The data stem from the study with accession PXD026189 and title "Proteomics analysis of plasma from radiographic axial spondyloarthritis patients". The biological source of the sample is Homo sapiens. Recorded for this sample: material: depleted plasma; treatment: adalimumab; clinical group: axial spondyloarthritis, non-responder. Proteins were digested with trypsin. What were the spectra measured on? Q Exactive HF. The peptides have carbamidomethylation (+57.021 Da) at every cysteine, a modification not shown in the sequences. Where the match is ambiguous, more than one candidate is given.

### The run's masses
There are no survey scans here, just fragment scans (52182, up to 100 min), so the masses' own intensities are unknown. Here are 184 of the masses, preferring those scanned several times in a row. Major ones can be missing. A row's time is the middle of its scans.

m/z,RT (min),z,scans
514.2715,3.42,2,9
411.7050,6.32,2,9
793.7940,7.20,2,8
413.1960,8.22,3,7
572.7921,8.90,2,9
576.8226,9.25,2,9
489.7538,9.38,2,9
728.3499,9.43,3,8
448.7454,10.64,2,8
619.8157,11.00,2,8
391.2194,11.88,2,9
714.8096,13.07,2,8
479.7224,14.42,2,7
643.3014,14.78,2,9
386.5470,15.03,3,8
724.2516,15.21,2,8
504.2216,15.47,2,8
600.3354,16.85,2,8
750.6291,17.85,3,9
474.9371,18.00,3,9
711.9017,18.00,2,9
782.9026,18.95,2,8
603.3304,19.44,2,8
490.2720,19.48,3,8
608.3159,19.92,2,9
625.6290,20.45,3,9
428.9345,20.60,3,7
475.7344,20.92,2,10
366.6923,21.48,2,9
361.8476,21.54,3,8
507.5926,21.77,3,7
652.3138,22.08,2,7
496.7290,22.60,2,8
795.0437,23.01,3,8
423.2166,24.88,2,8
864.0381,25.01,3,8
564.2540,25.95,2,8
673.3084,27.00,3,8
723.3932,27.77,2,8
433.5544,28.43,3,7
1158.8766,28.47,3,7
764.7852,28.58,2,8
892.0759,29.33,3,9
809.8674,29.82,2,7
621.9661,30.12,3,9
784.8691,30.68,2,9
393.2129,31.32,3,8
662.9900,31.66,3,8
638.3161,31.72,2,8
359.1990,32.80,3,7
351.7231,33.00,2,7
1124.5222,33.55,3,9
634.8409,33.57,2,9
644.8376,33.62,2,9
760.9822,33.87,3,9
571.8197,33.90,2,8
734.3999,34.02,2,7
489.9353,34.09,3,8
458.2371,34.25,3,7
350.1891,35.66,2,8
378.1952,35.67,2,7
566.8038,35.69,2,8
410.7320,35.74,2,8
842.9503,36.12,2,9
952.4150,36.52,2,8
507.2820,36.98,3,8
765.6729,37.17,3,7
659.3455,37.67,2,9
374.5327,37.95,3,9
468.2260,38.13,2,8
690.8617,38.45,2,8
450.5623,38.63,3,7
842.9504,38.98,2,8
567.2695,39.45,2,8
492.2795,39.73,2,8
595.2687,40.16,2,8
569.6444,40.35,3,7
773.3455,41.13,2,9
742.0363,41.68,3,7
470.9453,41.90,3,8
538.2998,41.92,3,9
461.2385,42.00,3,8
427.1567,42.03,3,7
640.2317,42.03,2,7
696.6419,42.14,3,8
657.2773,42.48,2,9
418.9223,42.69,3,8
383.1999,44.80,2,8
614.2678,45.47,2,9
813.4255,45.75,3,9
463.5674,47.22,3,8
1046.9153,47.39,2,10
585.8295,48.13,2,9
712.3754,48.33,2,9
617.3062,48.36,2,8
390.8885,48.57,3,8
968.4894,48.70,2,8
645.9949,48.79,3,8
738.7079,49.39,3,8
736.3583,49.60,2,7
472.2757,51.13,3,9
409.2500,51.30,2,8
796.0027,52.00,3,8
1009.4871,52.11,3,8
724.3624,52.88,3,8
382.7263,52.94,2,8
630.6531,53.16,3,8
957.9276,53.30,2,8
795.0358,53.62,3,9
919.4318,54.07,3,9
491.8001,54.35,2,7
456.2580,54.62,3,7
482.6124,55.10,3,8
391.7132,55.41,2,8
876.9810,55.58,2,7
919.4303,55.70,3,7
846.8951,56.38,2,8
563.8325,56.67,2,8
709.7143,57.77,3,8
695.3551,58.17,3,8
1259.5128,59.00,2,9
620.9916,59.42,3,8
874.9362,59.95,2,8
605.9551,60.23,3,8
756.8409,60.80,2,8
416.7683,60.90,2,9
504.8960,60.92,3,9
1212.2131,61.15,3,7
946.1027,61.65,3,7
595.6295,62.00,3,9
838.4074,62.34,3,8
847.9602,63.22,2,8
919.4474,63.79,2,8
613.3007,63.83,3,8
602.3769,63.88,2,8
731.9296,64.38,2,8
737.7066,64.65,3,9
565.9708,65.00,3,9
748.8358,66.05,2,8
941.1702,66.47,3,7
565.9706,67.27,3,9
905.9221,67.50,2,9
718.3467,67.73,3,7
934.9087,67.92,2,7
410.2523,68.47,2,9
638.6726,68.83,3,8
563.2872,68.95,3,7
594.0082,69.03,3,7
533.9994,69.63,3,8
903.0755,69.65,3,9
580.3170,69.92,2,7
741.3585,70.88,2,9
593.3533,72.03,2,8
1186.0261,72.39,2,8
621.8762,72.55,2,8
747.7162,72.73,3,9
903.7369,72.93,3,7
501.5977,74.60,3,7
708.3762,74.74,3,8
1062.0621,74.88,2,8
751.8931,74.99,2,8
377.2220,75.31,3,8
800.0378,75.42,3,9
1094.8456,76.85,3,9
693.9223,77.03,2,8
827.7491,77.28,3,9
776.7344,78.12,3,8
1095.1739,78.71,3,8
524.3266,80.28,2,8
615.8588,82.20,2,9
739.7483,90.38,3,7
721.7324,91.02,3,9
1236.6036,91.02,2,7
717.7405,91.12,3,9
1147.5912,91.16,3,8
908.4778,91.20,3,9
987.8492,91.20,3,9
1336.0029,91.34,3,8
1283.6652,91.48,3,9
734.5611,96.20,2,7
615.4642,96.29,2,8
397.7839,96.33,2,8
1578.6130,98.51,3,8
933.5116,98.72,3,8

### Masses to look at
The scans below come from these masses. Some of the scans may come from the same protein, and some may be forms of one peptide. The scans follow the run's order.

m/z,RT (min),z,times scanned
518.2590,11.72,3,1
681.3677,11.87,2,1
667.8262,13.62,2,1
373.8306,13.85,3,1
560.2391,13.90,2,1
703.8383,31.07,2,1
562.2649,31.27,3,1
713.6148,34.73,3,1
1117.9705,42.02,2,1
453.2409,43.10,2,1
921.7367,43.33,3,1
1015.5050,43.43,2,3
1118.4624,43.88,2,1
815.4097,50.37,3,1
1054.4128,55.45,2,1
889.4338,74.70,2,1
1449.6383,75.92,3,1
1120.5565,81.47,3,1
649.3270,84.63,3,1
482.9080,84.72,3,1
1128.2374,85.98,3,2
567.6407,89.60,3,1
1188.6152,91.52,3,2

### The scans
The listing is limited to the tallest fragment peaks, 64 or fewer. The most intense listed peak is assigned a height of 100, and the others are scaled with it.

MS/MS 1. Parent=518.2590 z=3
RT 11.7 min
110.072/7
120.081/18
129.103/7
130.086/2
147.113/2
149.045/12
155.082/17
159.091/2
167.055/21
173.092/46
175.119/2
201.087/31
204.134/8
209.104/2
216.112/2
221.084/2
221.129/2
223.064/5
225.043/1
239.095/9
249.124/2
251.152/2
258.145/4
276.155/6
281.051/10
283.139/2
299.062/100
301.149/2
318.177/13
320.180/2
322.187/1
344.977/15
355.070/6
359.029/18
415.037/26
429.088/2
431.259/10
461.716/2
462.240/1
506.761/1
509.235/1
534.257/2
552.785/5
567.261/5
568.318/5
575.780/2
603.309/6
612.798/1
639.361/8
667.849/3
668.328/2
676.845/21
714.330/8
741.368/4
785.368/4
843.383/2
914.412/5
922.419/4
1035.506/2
Sequence: AEFTGRHDAHLNGK [99%]
From: Apolipoprotein B-100 (APOB, P04114)
Peak annotations: 147.113 [y1] | 204.134 [y2] | 318.177 [y3] | 431.259 [y4] | 568.318 [y5] | 639.361 [y6] | 320.180 [y6^2] | 552.785 [y10^2] | 603.309 [y11^2] | 676.845 [y12^2] | 741.368 [y13^2] | 201.087 [b2] | 914.412 [b8] | 129.103 [y1-H2O] | 130.086 [y1-NH3] | 301.149 [y3-NH3] | 276.155 [y5-NH3^2] | 667.849 [y12-H2O^2] | 668.328 [y12-NH3^2] | 173.092 [a2] | 209.104 [int AH] | 221.129 [int FT-CO] | 249.124 [int FT] | 251.152 [int HL] | 322.187 [int AHL] | 110.072 [immonium H] | 120.081 [immonium F]

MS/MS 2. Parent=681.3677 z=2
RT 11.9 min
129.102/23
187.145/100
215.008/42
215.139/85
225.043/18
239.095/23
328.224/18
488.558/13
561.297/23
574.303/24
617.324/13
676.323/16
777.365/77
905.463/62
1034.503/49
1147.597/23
Sequence: TLIEKTN[+0.9840]EERK [99%]
From: Clusterin (CLU, P10909)
Peak annotations: 561.297 [y4] | 676.323 [y5] | 777.365 [y6] | 905.463 [y7] | 1034.503 [y8] | 1147.597 [y9] | 574.303 [y9^2] | 215.139 [b2] | 328.224 [b3] | 129.102 [y1-H2O] | 187.145 [a2]

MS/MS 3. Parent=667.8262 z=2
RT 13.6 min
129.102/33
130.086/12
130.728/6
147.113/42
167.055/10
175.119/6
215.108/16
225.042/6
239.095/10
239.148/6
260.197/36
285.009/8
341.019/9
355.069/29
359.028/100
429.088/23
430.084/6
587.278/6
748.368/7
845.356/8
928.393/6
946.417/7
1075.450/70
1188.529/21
Sequence: VRESDEETQ[+0.9840]IK [99%]
From: Apolipoprotein B-100 (APOB, P04114)
Peak annotations: 147.113 [y1] | 260.197 [y2] | 748.368 [y6] | 587.278 [b5] | 845.356 [b7] | 946.417 [b8] | 1075.450 [b9] | 1188.529 [b10] | 129.102 [y1-H2O] | 130.086 [y1-NH3] | 239.148 [b2-NH3] | 928.393 [b8-H2O]

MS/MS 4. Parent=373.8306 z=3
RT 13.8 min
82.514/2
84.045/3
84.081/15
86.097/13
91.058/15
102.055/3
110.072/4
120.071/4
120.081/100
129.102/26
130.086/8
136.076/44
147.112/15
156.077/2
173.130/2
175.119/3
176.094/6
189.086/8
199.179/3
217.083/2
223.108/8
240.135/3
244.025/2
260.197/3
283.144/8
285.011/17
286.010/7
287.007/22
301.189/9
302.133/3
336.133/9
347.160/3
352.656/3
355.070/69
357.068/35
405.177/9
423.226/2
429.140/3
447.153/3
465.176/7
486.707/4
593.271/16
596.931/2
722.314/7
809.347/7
Sequence: FYSEKECR[+0.9840] [50%]
From: Protein AMBP (AMBP, P02760), if the peptide is right
Peak annotations: 336.133 [y2] | 465.176 [y3] | 593.271 [y4] | 722.314 [y5] | 809.347 [y6] | 405.177 [y6^2] | 486.707 [y7^2] | 352.656 [y5-H2O^2] | 283.144 [a2] | 84.045 [immonium E-H2O] | 84.081 [immonium K-NH3] | 102.055 [immonium E] | 120.081 [immonium F] | 136.076 [immonium Y]

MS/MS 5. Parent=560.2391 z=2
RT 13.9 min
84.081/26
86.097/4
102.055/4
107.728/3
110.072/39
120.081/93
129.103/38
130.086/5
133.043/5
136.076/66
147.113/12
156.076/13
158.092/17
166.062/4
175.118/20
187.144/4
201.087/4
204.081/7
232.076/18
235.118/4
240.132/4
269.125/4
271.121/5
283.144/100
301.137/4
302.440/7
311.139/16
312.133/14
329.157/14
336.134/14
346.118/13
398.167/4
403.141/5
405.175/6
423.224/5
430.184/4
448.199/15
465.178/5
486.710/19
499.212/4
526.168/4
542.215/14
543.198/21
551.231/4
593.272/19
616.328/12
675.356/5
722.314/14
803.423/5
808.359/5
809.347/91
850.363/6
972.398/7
Sequence: no reliable match

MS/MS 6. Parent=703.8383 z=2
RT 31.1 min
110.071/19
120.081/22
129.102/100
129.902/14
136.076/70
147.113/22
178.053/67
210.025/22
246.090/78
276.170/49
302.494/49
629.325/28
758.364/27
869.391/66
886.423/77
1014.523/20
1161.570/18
Sequence: MNFKQELN[-17.0265]GNTK [35%]; or MNFKQELNGN[-17.0265]TK [35%]
From: Apolipoprotein B-100 (APOB, P04114), if the peptide is right
Peak annotations (first sequence): 147.113 [y1] | 629.325 [y6] | 758.364 [y7] | 886.423 [y8] | 1014.523 [y9] | 1161.570 [y10] | 246.090 [b2] | 129.102 [y1-H2O] | 869.391 [y8-NH3] | 276.170 [int FK] | 120.081 [immonium F]

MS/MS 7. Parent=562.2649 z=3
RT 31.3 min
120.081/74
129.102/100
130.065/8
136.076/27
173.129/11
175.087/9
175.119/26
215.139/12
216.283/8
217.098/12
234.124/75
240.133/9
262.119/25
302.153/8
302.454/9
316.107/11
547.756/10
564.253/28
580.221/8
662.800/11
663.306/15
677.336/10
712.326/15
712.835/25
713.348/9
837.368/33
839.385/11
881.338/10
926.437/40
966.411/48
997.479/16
Sequence: NFVTEKECLQTCR [99%]
From: Protein AMBP (AMBP, P02760)
Peak annotations: 175.119 [y1] | 564.253 [y4] | 677.336 [y5] | 837.368 [y6] | 966.411 [y7] | 547.756 [y8^2] | 662.800 [y10^2] | 712.326 [y11^2] | 262.119 [b2] | 234.124 [a2] | 120.081 [immonium F] | 663.306 [y10^2 isotope]

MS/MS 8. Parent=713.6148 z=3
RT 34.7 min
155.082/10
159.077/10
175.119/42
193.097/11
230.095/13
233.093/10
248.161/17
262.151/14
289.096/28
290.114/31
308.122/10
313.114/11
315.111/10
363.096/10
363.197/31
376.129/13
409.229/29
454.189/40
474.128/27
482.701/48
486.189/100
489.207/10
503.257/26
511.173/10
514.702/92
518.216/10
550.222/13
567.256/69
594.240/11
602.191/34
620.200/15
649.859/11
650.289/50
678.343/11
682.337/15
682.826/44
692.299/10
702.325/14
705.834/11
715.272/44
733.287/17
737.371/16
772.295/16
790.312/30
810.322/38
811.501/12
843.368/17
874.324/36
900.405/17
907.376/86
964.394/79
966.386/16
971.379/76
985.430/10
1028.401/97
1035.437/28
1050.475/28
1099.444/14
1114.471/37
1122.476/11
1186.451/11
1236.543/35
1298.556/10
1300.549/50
Sequence: EDSCQLGYSAGPCM[+15.9949]GM[+15.9949]TSR [99%]
From: Protein AMBP (AMBP, P02760)
Peak annotations: 175.119 [y1] | 262.151 [y2] | 363.197 [y3] | 567.256 [y5] | 874.324 [y7] | 971.379 [y8] | 486.189 [y8^2] | 1028.401 [y9] | 514.702 [y9^2] | 1099.444 [y10] | 550.222 [y10^2] | 1186.451 [y11] | 620.200 [b5] | 733.287 [b6] | 790.312 [b7] | 503.257 [y5-CH4SO] | 810.322 [y7-CH4SO] | 907.376 [y8-CH4SO] | 454.189 [y8-CH4SO^2] | 964.394 [y9-CH4SO] | 482.701 [y9-CH4SO^2] | 1035.437 [y10-CH4SO] | 1122.476 [y11-CH4SO] | 474.128 [b4-H2O] | 602.191 [b5-H2O] | 715.272 [b6-H2O] | 772.295 [b7-H2O] | 155.082 [int GP] | 159.077 [int SA] | 289.096 [int CQ] | 315.111 [int GPC] | 363.096 [int DSC] | 376.129 [int SCQ]

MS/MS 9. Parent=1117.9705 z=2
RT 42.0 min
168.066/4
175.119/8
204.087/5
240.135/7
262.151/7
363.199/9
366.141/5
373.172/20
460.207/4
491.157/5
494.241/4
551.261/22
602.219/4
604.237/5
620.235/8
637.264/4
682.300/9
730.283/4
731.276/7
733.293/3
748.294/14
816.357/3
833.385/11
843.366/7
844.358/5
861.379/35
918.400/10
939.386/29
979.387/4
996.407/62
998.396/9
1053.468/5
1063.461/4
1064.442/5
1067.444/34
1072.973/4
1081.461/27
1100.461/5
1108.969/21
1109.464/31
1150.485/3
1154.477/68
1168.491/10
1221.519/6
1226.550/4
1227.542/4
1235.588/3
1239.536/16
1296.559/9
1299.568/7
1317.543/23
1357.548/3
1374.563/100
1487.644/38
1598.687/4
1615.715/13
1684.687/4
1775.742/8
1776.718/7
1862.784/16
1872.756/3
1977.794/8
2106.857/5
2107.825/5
Relative to scan 8, the neutral mass is about 96.10 Da heavier. Recurring here: that scan's y1, y2 and y3.
Sequence: KEDSCQLGYSAGPCMGMTSR [99%]
From: Protein AMBP (AMBP, P02760)
Peak annotations: 175.119 [y1] | 262.151 [y2] | 363.199 [y3] | 494.241 [y4] | 551.261 [y5] | 682.300 [y6] | 939.386 [y8] | 996.407 [y9] | 1067.444 [y10] | 1154.477 [y11] | 1317.543 [y12] | 1374.563 [y13] | 1487.644 [y14] | 1615.715 [y15] | 1775.742 [y16] | 1862.784 [y17] | 1977.794 [y18] | 373.172 [b3] | 460.207 [b4] | 620.235 [b5] | 748.294 [b6] | 861.379 [b7] | 918.400 [b8] | 1081.461 [b9] | 1168.491 [b10] | 1239.536 [b11] | 1296.559 [b12] | 1684.687 [b15] | 1872.756 [b17] | 979.387 [y9-NH3] | 1357.548 [y13-NH3] | 1598.687 [y15-NH3] | 240.135 [b2-H2O] | 602.219 [b5-H2O] | 730.283 [b6-H2O] | 843.366 [b7-H2O] | 844.358 [b7-NH3] | 1063.461 [b9-H2O] | 1064.442 [b9-NH3] | 1150.485 [b10-H2O] | 1221.519 [b11-H2O] | 833.385 [a7] | 1053.468 [a9] | 1108.969 [parent-H2O^2] | 1109.464 [parent-NH3^2] | 491.157 [int DSCQ]

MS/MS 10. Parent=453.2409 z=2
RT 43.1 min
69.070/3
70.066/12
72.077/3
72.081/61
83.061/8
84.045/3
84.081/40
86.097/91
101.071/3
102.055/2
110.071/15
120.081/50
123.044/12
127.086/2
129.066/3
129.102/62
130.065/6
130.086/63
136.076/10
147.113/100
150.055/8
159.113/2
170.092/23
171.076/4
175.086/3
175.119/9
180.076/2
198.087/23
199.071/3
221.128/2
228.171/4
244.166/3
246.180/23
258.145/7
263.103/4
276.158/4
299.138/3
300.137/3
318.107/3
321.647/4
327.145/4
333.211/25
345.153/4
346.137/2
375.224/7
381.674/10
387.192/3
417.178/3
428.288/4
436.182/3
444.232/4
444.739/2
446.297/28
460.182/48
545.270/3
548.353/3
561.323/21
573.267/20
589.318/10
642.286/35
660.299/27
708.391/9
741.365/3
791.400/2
Sequence: QS[-18.0106]FDLSVK [90%]
From: Apolipoprotein B-100 (APOB, P04114)
Peak annotations: 147.113 [y1] | 246.180 [y2] | 333.211 [y3] | 446.297 [y4] | 561.323 [y5] | 708.391 [y6] | 198.087 [b2] | 345.153 [b3] | 460.182 [b4] | 573.267 [b5] | 660.299 [b6] | 129.102 [y1-H2O] | 130.086 [y1-NH3] | 228.171 [y2-H2O] | 428.288 [y4-H2O] | 180.076 [b2-H2O] | 327.145 [b3-H2O] | 642.286 [b6-H2O] | 101.071 [a1] | 170.092 [a2] | 545.270 [a5] | 444.232 [parent-H2O^2] | 263.103 [int FD] | 72.081 [immonium V] | 84.045 [immonium Q-NH3] | 84.081 [immonium K-NH3] | 86.097 [immonium L/I] | 120.081 [immonium F]

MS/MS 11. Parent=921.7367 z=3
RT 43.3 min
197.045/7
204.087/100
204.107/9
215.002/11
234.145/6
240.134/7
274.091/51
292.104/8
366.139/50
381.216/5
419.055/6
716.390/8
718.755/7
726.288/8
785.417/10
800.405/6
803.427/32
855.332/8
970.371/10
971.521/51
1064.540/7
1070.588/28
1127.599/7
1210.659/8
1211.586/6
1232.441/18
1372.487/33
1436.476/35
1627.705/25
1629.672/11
Sequence: KGISTSAASPAVGTVGM[+15.9949]DM[+15.9949]DEDDDFSK [90%]
From: Apolipoprotein B-100 (APOB, P04114)
Peak annotations: 234.145 [y2] | 381.216 [y3] | 726.288 [y6] | 855.332 [y7] | 970.371 [y8] | 1232.441 [y10] | 1436.476 [y12] | 718.755 [y12^2] | 716.390 [b8] | 803.427 [b9] | 971.521 [b11] | 1070.588 [b12] | 1127.599 [b13] | 1372.487 [y12-CH4SO] | 785.417 [b9-H2O] | 1210.659 [b14-H2O]

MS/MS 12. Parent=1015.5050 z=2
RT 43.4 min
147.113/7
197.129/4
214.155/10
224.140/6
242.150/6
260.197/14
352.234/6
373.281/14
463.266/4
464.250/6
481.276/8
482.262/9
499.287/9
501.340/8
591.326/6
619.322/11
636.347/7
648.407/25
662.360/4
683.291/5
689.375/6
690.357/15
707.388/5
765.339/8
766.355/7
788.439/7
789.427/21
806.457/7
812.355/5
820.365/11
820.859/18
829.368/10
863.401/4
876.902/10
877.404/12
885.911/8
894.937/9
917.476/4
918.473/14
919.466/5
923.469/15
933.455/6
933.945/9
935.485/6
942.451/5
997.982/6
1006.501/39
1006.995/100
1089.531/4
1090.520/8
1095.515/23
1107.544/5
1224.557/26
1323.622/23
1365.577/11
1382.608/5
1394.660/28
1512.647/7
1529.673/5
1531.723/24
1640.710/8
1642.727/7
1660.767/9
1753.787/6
Sequence: QLKEHAVEGDCDFQLLK [99%]
From: Alpha-2-HS-glycoprotein (AHSG, P02765)
Peak annotations: 147.113 [y1] | 260.197 [y2] | 373.281 [y3] | 501.340 [y4] | 648.407 [y5] | 923.469 [y7] | 1095.515 [y9] | 1224.557 [y10] | 1323.622 [y11] | 1394.660 [y12] | 1531.723 [y13] | 766.355 [y13^2] | 1660.767 [y14] | 894.937 [y15^2] | 242.150 [b2] | 499.287 [b4] | 636.347 [b5] | 707.388 [b6] | 806.457 [b7] | 935.485 [b8] | 1107.544 [b10] | 1382.608 [b12] | 1529.673 [b13] | 765.339 [b13^2] | 829.368 [b14^2] | 885.911 [b15^2] | 942.451 [b16^2] | 224.140 [b2-H2O] | 352.234 [b3-H2O] | 481.276 [b4-H2O] | 482.262 [b4-NH3] | 619.322 [b5-NH3] | 689.375 [b6-H2O] | 690.357 [b6-NH3] | 788.439 [b7-H2O] | 789.427 [b7-NH3] | 917.476 [b8-H2O] | 918.473 [b8-NH3] | 1089.531 [b10-H2O] | 1090.520 [b10-NH3] | 1365.577 [b12-NH3] | 683.291 [b12-NH3^2] | 1512.647 [b13-NH3] | 1640.710 [b14-NH3] | 820.365 [b14-H2O^2] | 820.859 [b14-NH3^2] | 1753.787 [b15-NH3] | 876.902 [b15-H2O^2] | 877.404 [b15-NH3^2] | 933.455 [b16-H2O^2] | 933.945 [b16-NH3^2] | 214.155 [a2] | 1006.501 [parent-H2O^2] | 1006.995 [parent-NH3^2]

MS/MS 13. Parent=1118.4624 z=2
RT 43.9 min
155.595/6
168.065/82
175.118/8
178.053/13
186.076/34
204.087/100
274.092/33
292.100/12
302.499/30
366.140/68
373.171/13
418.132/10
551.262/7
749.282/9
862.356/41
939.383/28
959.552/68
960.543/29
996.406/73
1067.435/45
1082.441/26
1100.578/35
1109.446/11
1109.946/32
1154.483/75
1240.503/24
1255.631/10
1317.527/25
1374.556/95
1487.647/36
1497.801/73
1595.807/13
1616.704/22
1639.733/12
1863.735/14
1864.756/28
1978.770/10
Compared with scan 9, this peptide measures about 0.98 Da heavier. Shared peaks include scan 9's y5, y8, y9, y10, y11, y12, y13 and y14. Shifted by that mass: scan 9's b6 to 749.282, b7 to 862.356, b9 to 1082.441, b11 to 1240.503, y15 to 1616.704.
Sequence: KEDSCQ[+0.9840]LGYSAGPCMGMTSR [98%]
From: Protein AMBP (AMBP, P02760)
Peak annotations: 175.118 [y1] | 551.262 [y5] | 939.383 [y8] | 996.406 [y9] | 1067.435 [y10] | 1154.483 [y11] | 1317.527 [y12] | 1374.556 [y13] | 1487.647 [y14] | 1616.704 [y15] | 1863.735 [y17] | 1978.770 [y18] | 373.171 [b3] | 749.282 [b6] | 862.356 [b7] | 1082.441 [b9] | 1240.503 [b11] | 1109.446 [parent-H2O^2] | 1109.946 [parent-NH3^2]

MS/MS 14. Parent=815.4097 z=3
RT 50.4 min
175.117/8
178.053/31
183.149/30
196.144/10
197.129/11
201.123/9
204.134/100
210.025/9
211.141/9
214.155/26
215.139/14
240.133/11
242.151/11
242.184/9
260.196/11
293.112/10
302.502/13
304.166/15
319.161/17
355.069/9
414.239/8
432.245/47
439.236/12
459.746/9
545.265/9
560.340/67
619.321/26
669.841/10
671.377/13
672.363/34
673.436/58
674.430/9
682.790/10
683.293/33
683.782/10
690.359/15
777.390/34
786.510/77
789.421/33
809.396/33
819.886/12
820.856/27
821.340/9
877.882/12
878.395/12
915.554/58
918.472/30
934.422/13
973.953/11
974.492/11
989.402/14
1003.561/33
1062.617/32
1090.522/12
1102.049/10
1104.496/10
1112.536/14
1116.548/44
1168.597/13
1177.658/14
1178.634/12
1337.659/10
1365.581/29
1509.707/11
Relative to scan 12, the neutral mass is about 414.21 Da heavier. Shared peaks include that scan's b2. Moved by the same mass, divided by the ion's charge: that scan's y4 to 915.554 (y8 here), y5 to 1062.617 (y9 here), y7 to 1337.659 (y11 here), y9 to 1509.707 (y13 here), y15^2 to 1102.049 (y19^2 here).
Sequence: QLKEHAVEGDCDFQ[+0.9840]LLKLDGK [99%]
From: Alpha-2-HS-glycoprotein (AHSG, P02765)
Peak annotations: 204.134 [y2] | 319.161 [y3] | 432.245 [y4] | 560.340 [y5] | 673.436 [y6] | 786.510 [y7] | 915.554 [y8] | 1062.617 [y9] | 1177.658 [y10] | 1337.659 [y11] | 1509.707 [y13] | 819.886 [y14^2] | 1102.049 [y19^2] | 242.151 [b2] | 414.239 [y4-H2O] | 619.321 [b5-NH3] | 690.359 [b6-NH3] | 789.421 [b7-NH3] | 918.472 [b8-NH3] | 459.746 [b8-NH3^2] | 974.492 [b9-H2O] | 1090.522 [b10-NH3] | 545.265 [b10-H2O^2] | 1365.581 [b12-NH3] | 682.790 [b12-H2O^2] | 683.293 [b12-NH3^2] | 820.856 [b14-H2O^2] | 821.340 [b14-NH3^2] | 877.882 [b15-NH3^2] | 934.422 [b16-NH3^2] | 1112.536 [b19-NH3^2] | 214.155 [a2] | 809.396 [parent-H2O^3] | 242.184 [int LK]

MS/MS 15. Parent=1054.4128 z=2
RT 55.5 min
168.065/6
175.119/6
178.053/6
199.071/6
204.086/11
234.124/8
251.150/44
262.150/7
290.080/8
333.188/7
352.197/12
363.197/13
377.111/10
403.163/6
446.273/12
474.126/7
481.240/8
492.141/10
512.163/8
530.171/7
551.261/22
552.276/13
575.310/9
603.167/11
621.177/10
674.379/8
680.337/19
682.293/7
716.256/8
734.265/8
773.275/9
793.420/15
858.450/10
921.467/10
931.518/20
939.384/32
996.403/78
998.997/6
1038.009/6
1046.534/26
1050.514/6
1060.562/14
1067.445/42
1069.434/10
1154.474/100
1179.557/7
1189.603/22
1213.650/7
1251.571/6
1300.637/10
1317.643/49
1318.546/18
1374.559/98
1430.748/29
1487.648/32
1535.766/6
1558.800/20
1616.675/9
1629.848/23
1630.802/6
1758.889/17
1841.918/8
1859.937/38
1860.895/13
Against scan 13, the neutral mass is about 128.10 Da lighter. Recurring here: that scan's y5, y8, y9, y10, y11, y13, y14 and y15. Shifted by that mass: scan 13's b6 to 621.177 (b5 here), b7 to 734.265 (b6 here).
Sequence: EDSCQ[+0.9840]LGYSAGPCMGMTSR [99%]
From: Protein AMBP (AMBP, P02760)
Peak annotations: 175.119 [y1] | 262.150 [y2] | 363.197 [y3] | 551.261 [y5] | 682.293 [y6] | 939.384 [y8] | 996.403 [y9] | 1067.445 [y10] | 1154.474 [y11] | 1374.559 [y13] | 1487.648 [y14] | 1616.675 [y15] | 492.141 [b4] | 621.177 [b5] | 734.265 [b6] | 474.126 [b4-H2O] | 603.167 [b5-H2O] | 716.256 [b6-H2O] | 773.275 [b7-H2O] | 290.080 [int CQ[+0.9840]] | 377.111 [int SCQ[+0.9840]] | 403.163 [int CQ[+0.9840]L]

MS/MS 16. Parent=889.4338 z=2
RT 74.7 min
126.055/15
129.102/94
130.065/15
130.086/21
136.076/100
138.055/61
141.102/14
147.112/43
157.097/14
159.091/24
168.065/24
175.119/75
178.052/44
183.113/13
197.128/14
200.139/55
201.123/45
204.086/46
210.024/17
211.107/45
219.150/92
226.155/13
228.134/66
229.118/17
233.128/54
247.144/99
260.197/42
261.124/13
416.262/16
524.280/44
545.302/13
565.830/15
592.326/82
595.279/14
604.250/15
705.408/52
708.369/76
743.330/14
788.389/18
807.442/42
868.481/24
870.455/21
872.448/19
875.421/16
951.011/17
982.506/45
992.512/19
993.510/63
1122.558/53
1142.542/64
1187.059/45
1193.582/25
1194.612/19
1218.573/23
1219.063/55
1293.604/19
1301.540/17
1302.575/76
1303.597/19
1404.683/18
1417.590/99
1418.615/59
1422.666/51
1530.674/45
Sequence: NLQN[+0.9840]NAEWVYQ[+0.9840]GAIR [70%]; or NLQNN[+0.9840]AEWVYQ[+0.9840]GAIR [25%]
From: Apolipoprotein B-100 (APOB, P04114)
Peak annotations (first sequence): 175.119 [y1] | 416.262 [y4] | 545.302 [y5] | 708.369 [y6] | 807.442 [y7] | 993.510 [y8] | 1122.558 [y9] | 1193.582 [y10] | 1422.666 [y12] | 228.134 [b2] | 211.107 [b2-NH3] | 200.139 [a2] | 136.076 [immonium Y] | 159.091 [immonium W]

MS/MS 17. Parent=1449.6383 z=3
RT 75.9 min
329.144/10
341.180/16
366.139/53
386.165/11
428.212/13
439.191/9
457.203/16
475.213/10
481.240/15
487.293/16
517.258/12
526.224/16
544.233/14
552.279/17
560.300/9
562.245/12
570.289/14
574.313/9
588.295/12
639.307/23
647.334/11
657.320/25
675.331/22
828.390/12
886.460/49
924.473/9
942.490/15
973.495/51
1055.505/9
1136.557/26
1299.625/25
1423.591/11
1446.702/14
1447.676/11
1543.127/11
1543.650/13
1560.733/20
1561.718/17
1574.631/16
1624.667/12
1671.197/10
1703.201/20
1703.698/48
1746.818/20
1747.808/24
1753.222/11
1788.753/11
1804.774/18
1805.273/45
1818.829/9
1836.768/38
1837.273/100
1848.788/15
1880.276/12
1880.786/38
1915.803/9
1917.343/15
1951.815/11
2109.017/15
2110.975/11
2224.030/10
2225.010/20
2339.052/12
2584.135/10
Sequence: GISTSAASPAVGTVGM[+15.9949]DMDEDDDFSKWNFYYSPQSSPDKK [50%]; or GISTSAASPAVGTVGMDM[+15.9949]DEDDDFSKWNFYYSPQSSPDKK [40%]
From: Apolipoprotein B-100 (APOB, P04114)
Peak annotations (first sequence): 487.293 [y4] | 574.313 [y5] | 886.460 [y8] | 973.495 [y9] | 1136.557 [y10] | 1299.625 [y11] | 1446.702 [y12] | 1560.733 [y13] | 1746.818 [y14] | 2109.017 [y17] | 2224.030 [y18] | 2339.052 [y19] | 1574.631 [y26^2] | 1703.201 [y29^2] | 1836.768 [y32^2] | 1880.276 [y33^2] | 1915.803 [y34^2] | 517.258 [b6] | 588.295 [b7] | 675.331 [b8] | 942.490 [b11] | 341.180 [b4-H2O] | 428.212 [b5-H2O] | 570.289 [b7-H2O] | 657.320 [b8-H2O] | 924.473 [b11-H2O] | 560.300 [a7] | 647.334 [a8] | 1703.698 [y29^2 isotope] | 1747.808 [y14 isotope] | 1837.273 [y32^2 isotope] | 1880.786 [y33^2 isotope]

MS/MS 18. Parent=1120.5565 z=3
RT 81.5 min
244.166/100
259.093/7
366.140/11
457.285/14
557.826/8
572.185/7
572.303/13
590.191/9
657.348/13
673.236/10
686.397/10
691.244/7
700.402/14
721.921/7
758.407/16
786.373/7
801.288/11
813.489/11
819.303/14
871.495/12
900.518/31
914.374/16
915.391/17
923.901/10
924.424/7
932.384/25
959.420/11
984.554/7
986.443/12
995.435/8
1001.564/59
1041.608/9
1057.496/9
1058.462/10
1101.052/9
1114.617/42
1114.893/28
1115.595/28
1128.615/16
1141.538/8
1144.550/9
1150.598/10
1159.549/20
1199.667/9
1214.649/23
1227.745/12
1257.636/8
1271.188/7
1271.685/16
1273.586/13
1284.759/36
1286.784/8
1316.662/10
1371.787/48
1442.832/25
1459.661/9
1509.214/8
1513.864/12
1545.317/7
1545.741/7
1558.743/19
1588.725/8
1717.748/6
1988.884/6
Sequence: ESDEETQIKVNWEEEAASGLLTSLKDNVPK [99%]
From: Apolipoprotein B-100 (APOB, P04114)
Peak annotations: 244.166 [y2] | 457.285 [y4] | 572.303 [y5] | 700.402 [y6] | 813.489 [y7] | 900.518 [y8] | 1001.564 [y9] | 557.826 [y10^2] | 1227.745 [y11] | 1284.759 [y12] | 1371.787 [y13] | 686.397 [y13^2] | 1442.832 [y14] | 721.921 [y14^2] | 1513.864 [y15] | 1101.052 [y20^2] | 1150.598 [y21^2] | 1214.649 [y22^2] | 1271.188 [y23^2] | 590.191 [b5] | 691.244 [b6] | 819.303 [b7] | 932.384 [b8] | 1159.549 [b10] | 1273.586 [b11] | 1459.661 [b12] | 1588.725 [b13] | 1717.748 [b14] | 923.901 [b15^2] | 959.420 [b16^2] | 1988.884 [b17] | 1509.214 [b27^2] | 1558.743 [b28^2] | 984.554 [y9-NH3] | 572.185 [b5-H2O] | 673.236 [b6-H2O] | 801.288 [b7-H2O] | 914.374 [b8-H2O] | 1141.538 [b10-H2O] | 915.391 [b15-NH3^2] | 986.443 [b17-NH3^2] | 1058.462 [b19-NH3^2] | 1114.893 [parent-NH3^3] | 259.093 [int EE] | 1271.685 [y23^2 isotope]

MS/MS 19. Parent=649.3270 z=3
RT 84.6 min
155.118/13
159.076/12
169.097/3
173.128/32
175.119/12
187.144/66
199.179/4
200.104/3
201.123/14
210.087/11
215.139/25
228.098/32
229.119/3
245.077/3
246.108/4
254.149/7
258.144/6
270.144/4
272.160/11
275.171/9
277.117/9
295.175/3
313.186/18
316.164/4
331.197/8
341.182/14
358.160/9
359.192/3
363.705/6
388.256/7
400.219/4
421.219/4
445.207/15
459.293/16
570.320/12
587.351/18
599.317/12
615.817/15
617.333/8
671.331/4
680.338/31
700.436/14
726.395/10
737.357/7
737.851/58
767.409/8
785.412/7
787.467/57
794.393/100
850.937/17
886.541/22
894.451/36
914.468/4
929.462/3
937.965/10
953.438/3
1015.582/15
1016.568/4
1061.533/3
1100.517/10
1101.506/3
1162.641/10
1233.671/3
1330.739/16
Sequence: ASSIIDELFQ[+0.9840]DRFFTR [98%]
From: Clusterin (CLU, P10909)
Peak annotations: 175.119 [y1] | 363.705 [y5^2] | 421.219 [y6^2] | 615.817 [y9^2] | 680.338 [y10^2] | 737.851 [y11^2] | 794.393 [y12^2] | 850.937 [y13^2] | 894.451 [y14^2] | 937.965 [y15^2] | 159.076 [b2] | 246.108 [b3] | 359.192 [b4] | 953.438 [y7-NH3] | 1100.517 [y8-NH3] | 671.331 [y10-H2O^2] | 929.462 [y15-NH3^2] | 228.098 [b3-H2O] | 341.182 [b4-H2O] | 331.197 [a4] | 173.128 [int SI-CO] | 201.123 [int SI] | 229.119 [int ID] | 245.077 [int DE] | 277.117 [int FQ[+0.9840]] | 358.160 [int IDE]

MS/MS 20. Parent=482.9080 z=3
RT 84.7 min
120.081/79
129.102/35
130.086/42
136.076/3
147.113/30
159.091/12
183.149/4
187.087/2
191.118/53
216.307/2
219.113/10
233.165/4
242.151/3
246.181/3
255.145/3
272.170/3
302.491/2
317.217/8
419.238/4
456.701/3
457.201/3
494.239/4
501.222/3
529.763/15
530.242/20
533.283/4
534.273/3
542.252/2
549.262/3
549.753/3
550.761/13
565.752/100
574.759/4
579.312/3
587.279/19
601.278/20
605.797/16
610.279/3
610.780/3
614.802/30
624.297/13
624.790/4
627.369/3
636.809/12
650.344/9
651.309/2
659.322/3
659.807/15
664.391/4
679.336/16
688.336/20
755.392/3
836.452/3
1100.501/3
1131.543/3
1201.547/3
Sequence: none found

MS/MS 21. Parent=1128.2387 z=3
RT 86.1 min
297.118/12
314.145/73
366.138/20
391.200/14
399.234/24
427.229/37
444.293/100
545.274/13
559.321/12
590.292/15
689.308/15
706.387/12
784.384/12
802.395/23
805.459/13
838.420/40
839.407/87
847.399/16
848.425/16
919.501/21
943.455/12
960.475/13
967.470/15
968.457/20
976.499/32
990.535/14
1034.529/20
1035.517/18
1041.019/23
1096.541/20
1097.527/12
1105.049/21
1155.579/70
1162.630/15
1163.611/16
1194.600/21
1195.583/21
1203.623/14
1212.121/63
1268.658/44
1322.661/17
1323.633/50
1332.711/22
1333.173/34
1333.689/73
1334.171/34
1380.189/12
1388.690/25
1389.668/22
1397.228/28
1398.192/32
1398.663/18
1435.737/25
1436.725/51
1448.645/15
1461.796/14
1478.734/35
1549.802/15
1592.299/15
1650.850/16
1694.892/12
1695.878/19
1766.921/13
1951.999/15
Sequence: AQNLYQELLTQEGQASFQ[+0.9840]GLKDNVFDGLVR [80%]; or AQNLYQELLTQEGQ[+0.9840]ASFQGLKDNVFDGLVR [15%]
From: Apolipoprotein B-100 (APOB, P04114)
Peak annotations (first sequence): 444.293 [y4] | 559.321 [y5] | 706.387 [y6] | 805.459 [y7] | 919.501 [y8] | 1034.529 [y9] | 1162.630 [y10] | 1332.711 [y12] | 1461.796 [y13] | 1695.878 [y15] | 848.425 [y15^2] | 1766.921 [y16] | 1951.999 [y18] | 976.499 [y18^2] | 1041.019 [y19^2] | 1105.049 [y20^2] | 1155.579 [y21^2] | 1212.121 [y22^2] | 1268.658 [y23^2] | 1333.173 [y24^2] | 1397.228 [y25^2] | 1478.734 [y26^2] | 1592.299 [y28^2] | 314.145 [b3] | 427.229 [b4] | 590.292 [b5] | 847.399 [b7] | 960.475 [b8] | 1096.541 [y20-NH3^2] | 1203.623 [y22-NH3^2] | 1388.690 [y25-NH3^2] | 297.118 [b3-NH3] | 943.455 [b8-NH3] | 399.234 [a4] | 391.200 [int NLY]

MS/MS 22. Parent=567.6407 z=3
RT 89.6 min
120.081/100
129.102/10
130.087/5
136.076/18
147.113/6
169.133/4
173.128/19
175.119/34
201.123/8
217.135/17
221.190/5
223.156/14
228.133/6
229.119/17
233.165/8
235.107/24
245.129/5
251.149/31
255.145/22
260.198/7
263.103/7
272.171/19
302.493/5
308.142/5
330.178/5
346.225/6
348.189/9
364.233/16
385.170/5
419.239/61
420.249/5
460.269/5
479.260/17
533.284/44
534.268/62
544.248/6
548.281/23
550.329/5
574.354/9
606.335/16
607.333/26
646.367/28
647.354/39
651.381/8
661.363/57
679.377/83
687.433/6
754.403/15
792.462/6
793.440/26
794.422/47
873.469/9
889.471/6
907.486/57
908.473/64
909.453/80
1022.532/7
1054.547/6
Sequence: HLIDSLIDFLN[+0.9840]FPR [95%]
From: Apolipoprotein B-100 (APOB, P04114)
Peak annotations: 175.119 [y1] | 272.171 [y2] | 419.239 [y3] | 534.268 [y4] | 647.354 [y5] | 794.422 [y6] | 909.453 [y7] | 1022.532 [y8] | 251.149 [b2] | 364.233 [b3] | 479.260 [b4] | 679.377 [b6] | 792.462 [b7] | 907.486 [b8] | 1054.547 [b9] | 255.145 [y2-NH3] | 346.225 [b3-H2O] | 548.281 [b5-H2O] | 661.363 [b6-H2O] | 889.471 [b8-H2O] | 223.156 [a2] | 651.381 [a6] | 173.128 [int SL-CO] | 201.123 [int SL] | 217.135 [int FP-CO] | 229.119 [int ID] | 235.107 [int DF-CO] | 245.129 [int FP] | 263.103 [int DF] | 120.081 [immonium F]

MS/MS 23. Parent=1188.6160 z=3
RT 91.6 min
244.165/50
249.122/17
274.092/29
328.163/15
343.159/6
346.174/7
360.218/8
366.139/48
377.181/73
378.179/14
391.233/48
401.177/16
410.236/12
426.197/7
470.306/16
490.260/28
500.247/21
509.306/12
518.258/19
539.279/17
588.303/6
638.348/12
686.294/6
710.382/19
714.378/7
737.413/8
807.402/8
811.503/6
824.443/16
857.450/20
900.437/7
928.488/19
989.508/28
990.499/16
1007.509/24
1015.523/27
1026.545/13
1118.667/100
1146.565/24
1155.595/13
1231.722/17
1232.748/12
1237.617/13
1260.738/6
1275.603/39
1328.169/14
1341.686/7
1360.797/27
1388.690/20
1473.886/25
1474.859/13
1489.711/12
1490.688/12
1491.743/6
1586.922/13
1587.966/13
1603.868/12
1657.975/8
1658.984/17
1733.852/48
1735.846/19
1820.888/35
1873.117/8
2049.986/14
Sequence: TFQIPGYTVPVVNVEVSPFTIEMSAFGYVFPK [99%]
From: Apolipoprotein B-100 (APOB, P04114)
Peak annotations: 244.165 [y2] | 391.233 [y3] | 710.382 [y6] | 857.450 [y7] | 928.488 [y8] | 1015.523 [y9] | 1146.565 [y10] | 1275.603 [y11] | 1388.690 [y12] | 1733.852 [y15] | 1820.888 [y16] | 249.122 [b2] | 377.181 [b3] | 490.260 [b4] | 807.402 [b7] | 1007.509 [b9] | 989.508 [b9-H2O] | 990.499 [b9-NH3] | 328.163 [int PFT-H2O] | 343.159 [int NVE] | 346.174 [int PFT] | 410.236 [int PVVN] | 509.306 [int PVVNV] | 518.258 [int PGYTV] | 588.303 [int PFTIE] | 638.348 [int PVVNVE]

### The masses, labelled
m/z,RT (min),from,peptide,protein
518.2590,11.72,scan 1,AEFTGRHDAHLNGK,APOB
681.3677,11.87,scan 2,TLIEKTN[+0.9840]EERK,CLU
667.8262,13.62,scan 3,VRESDEETQ[+0.9840]IK,APOB
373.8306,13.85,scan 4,FYSEKECR[+0.9840] (uncertain),"AMBP, if the peptide is right"
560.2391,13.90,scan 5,unassigned,-
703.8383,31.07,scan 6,MNFKQELN[-17.0265]GNTK (only a guess),"APOB, if the peptide is right"
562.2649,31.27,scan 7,NFVTEKECLQTCR,AMBP
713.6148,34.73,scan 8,EDSCQLGYSAGPCM[+15.9949]GM[+15.9949]TSR,AMBP
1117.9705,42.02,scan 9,KEDSCQLGYSAGPCMGMTSR,AMBP
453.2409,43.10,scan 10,QS[-18.0106]FDLSVK,APOB
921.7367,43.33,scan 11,KGISTSAASPAVGTVGM[+15.9949]DM[+15.9949]DEDDDFSK,APOB
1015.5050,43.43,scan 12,QLKEHAVEGDCDFQLLK,AHSG
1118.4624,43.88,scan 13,KEDSCQ[+0.9840]LGYSAGPCMGMTSR,AMBP
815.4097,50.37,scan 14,QLKEHAVEGDCDFQ[+0.9840]LLKLDGK,AHSG
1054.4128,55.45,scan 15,EDSCQ[+0.9840]LGYSAGPCMGMTSR,AMBP
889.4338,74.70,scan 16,NLQN[+0.9840]NAEWVYQ[+0.9840]GAIR (site uncertain),APOB
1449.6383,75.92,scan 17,GISTSAASPAVGTVGM[+15.9949]DMDEDDDFSKWNFYYSPQSSPDKK (site uncertain),APOB
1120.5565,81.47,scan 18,ESDEETQIKVNWEEEAASGLLTSLKDNVPK,APOB
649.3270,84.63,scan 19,ASSIIDELFQ[+0.9840]DRFFTR,CLU
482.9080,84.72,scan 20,unassigned,-
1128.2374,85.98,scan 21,AQNLYQELLTQEGQASFQ[+0.9840]GLKDNVFDGLVR (site uncertain),APOB
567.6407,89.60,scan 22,HLIDSLIDFLN[+0.9840]FPR,APOB
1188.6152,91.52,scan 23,TFQIPGYTVPVVNVEVSPFTIEMSAFGYVFPK,APOB

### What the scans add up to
- Scans 1, 3, 10, 11, 16, 17, 18, 21, 22 and 23: 10 peptides of Apolipoprotein B-100 (APOB, P04114). These scans cover residues 3015-3028, 3167-3174, 3245-3276, 3995-4035, 4045-4076, 4107-4121, 4148-4177 and 4188-4201 of its 4563 residues. Scan 6 may belong here too.
- Scans 2 and 19: 2 peptides of Clusterin (CLU, P10909). These scans cover residues 58-68 and 183-198 of its 449 residues.
- Scans 7, 8, 9, 13 and 15: 3 peptides of Protein AMBP (AMBP, P02760). These scans cover residues 227-246 and 270-282 of its 352 residues. Scan 4 may belong here too.
- Scans 12 and 14: 2 peptides of Alpha-2-HS-glycoprotein (AHSG, P02765). These scans cover residues 104-124 of its 367 residues.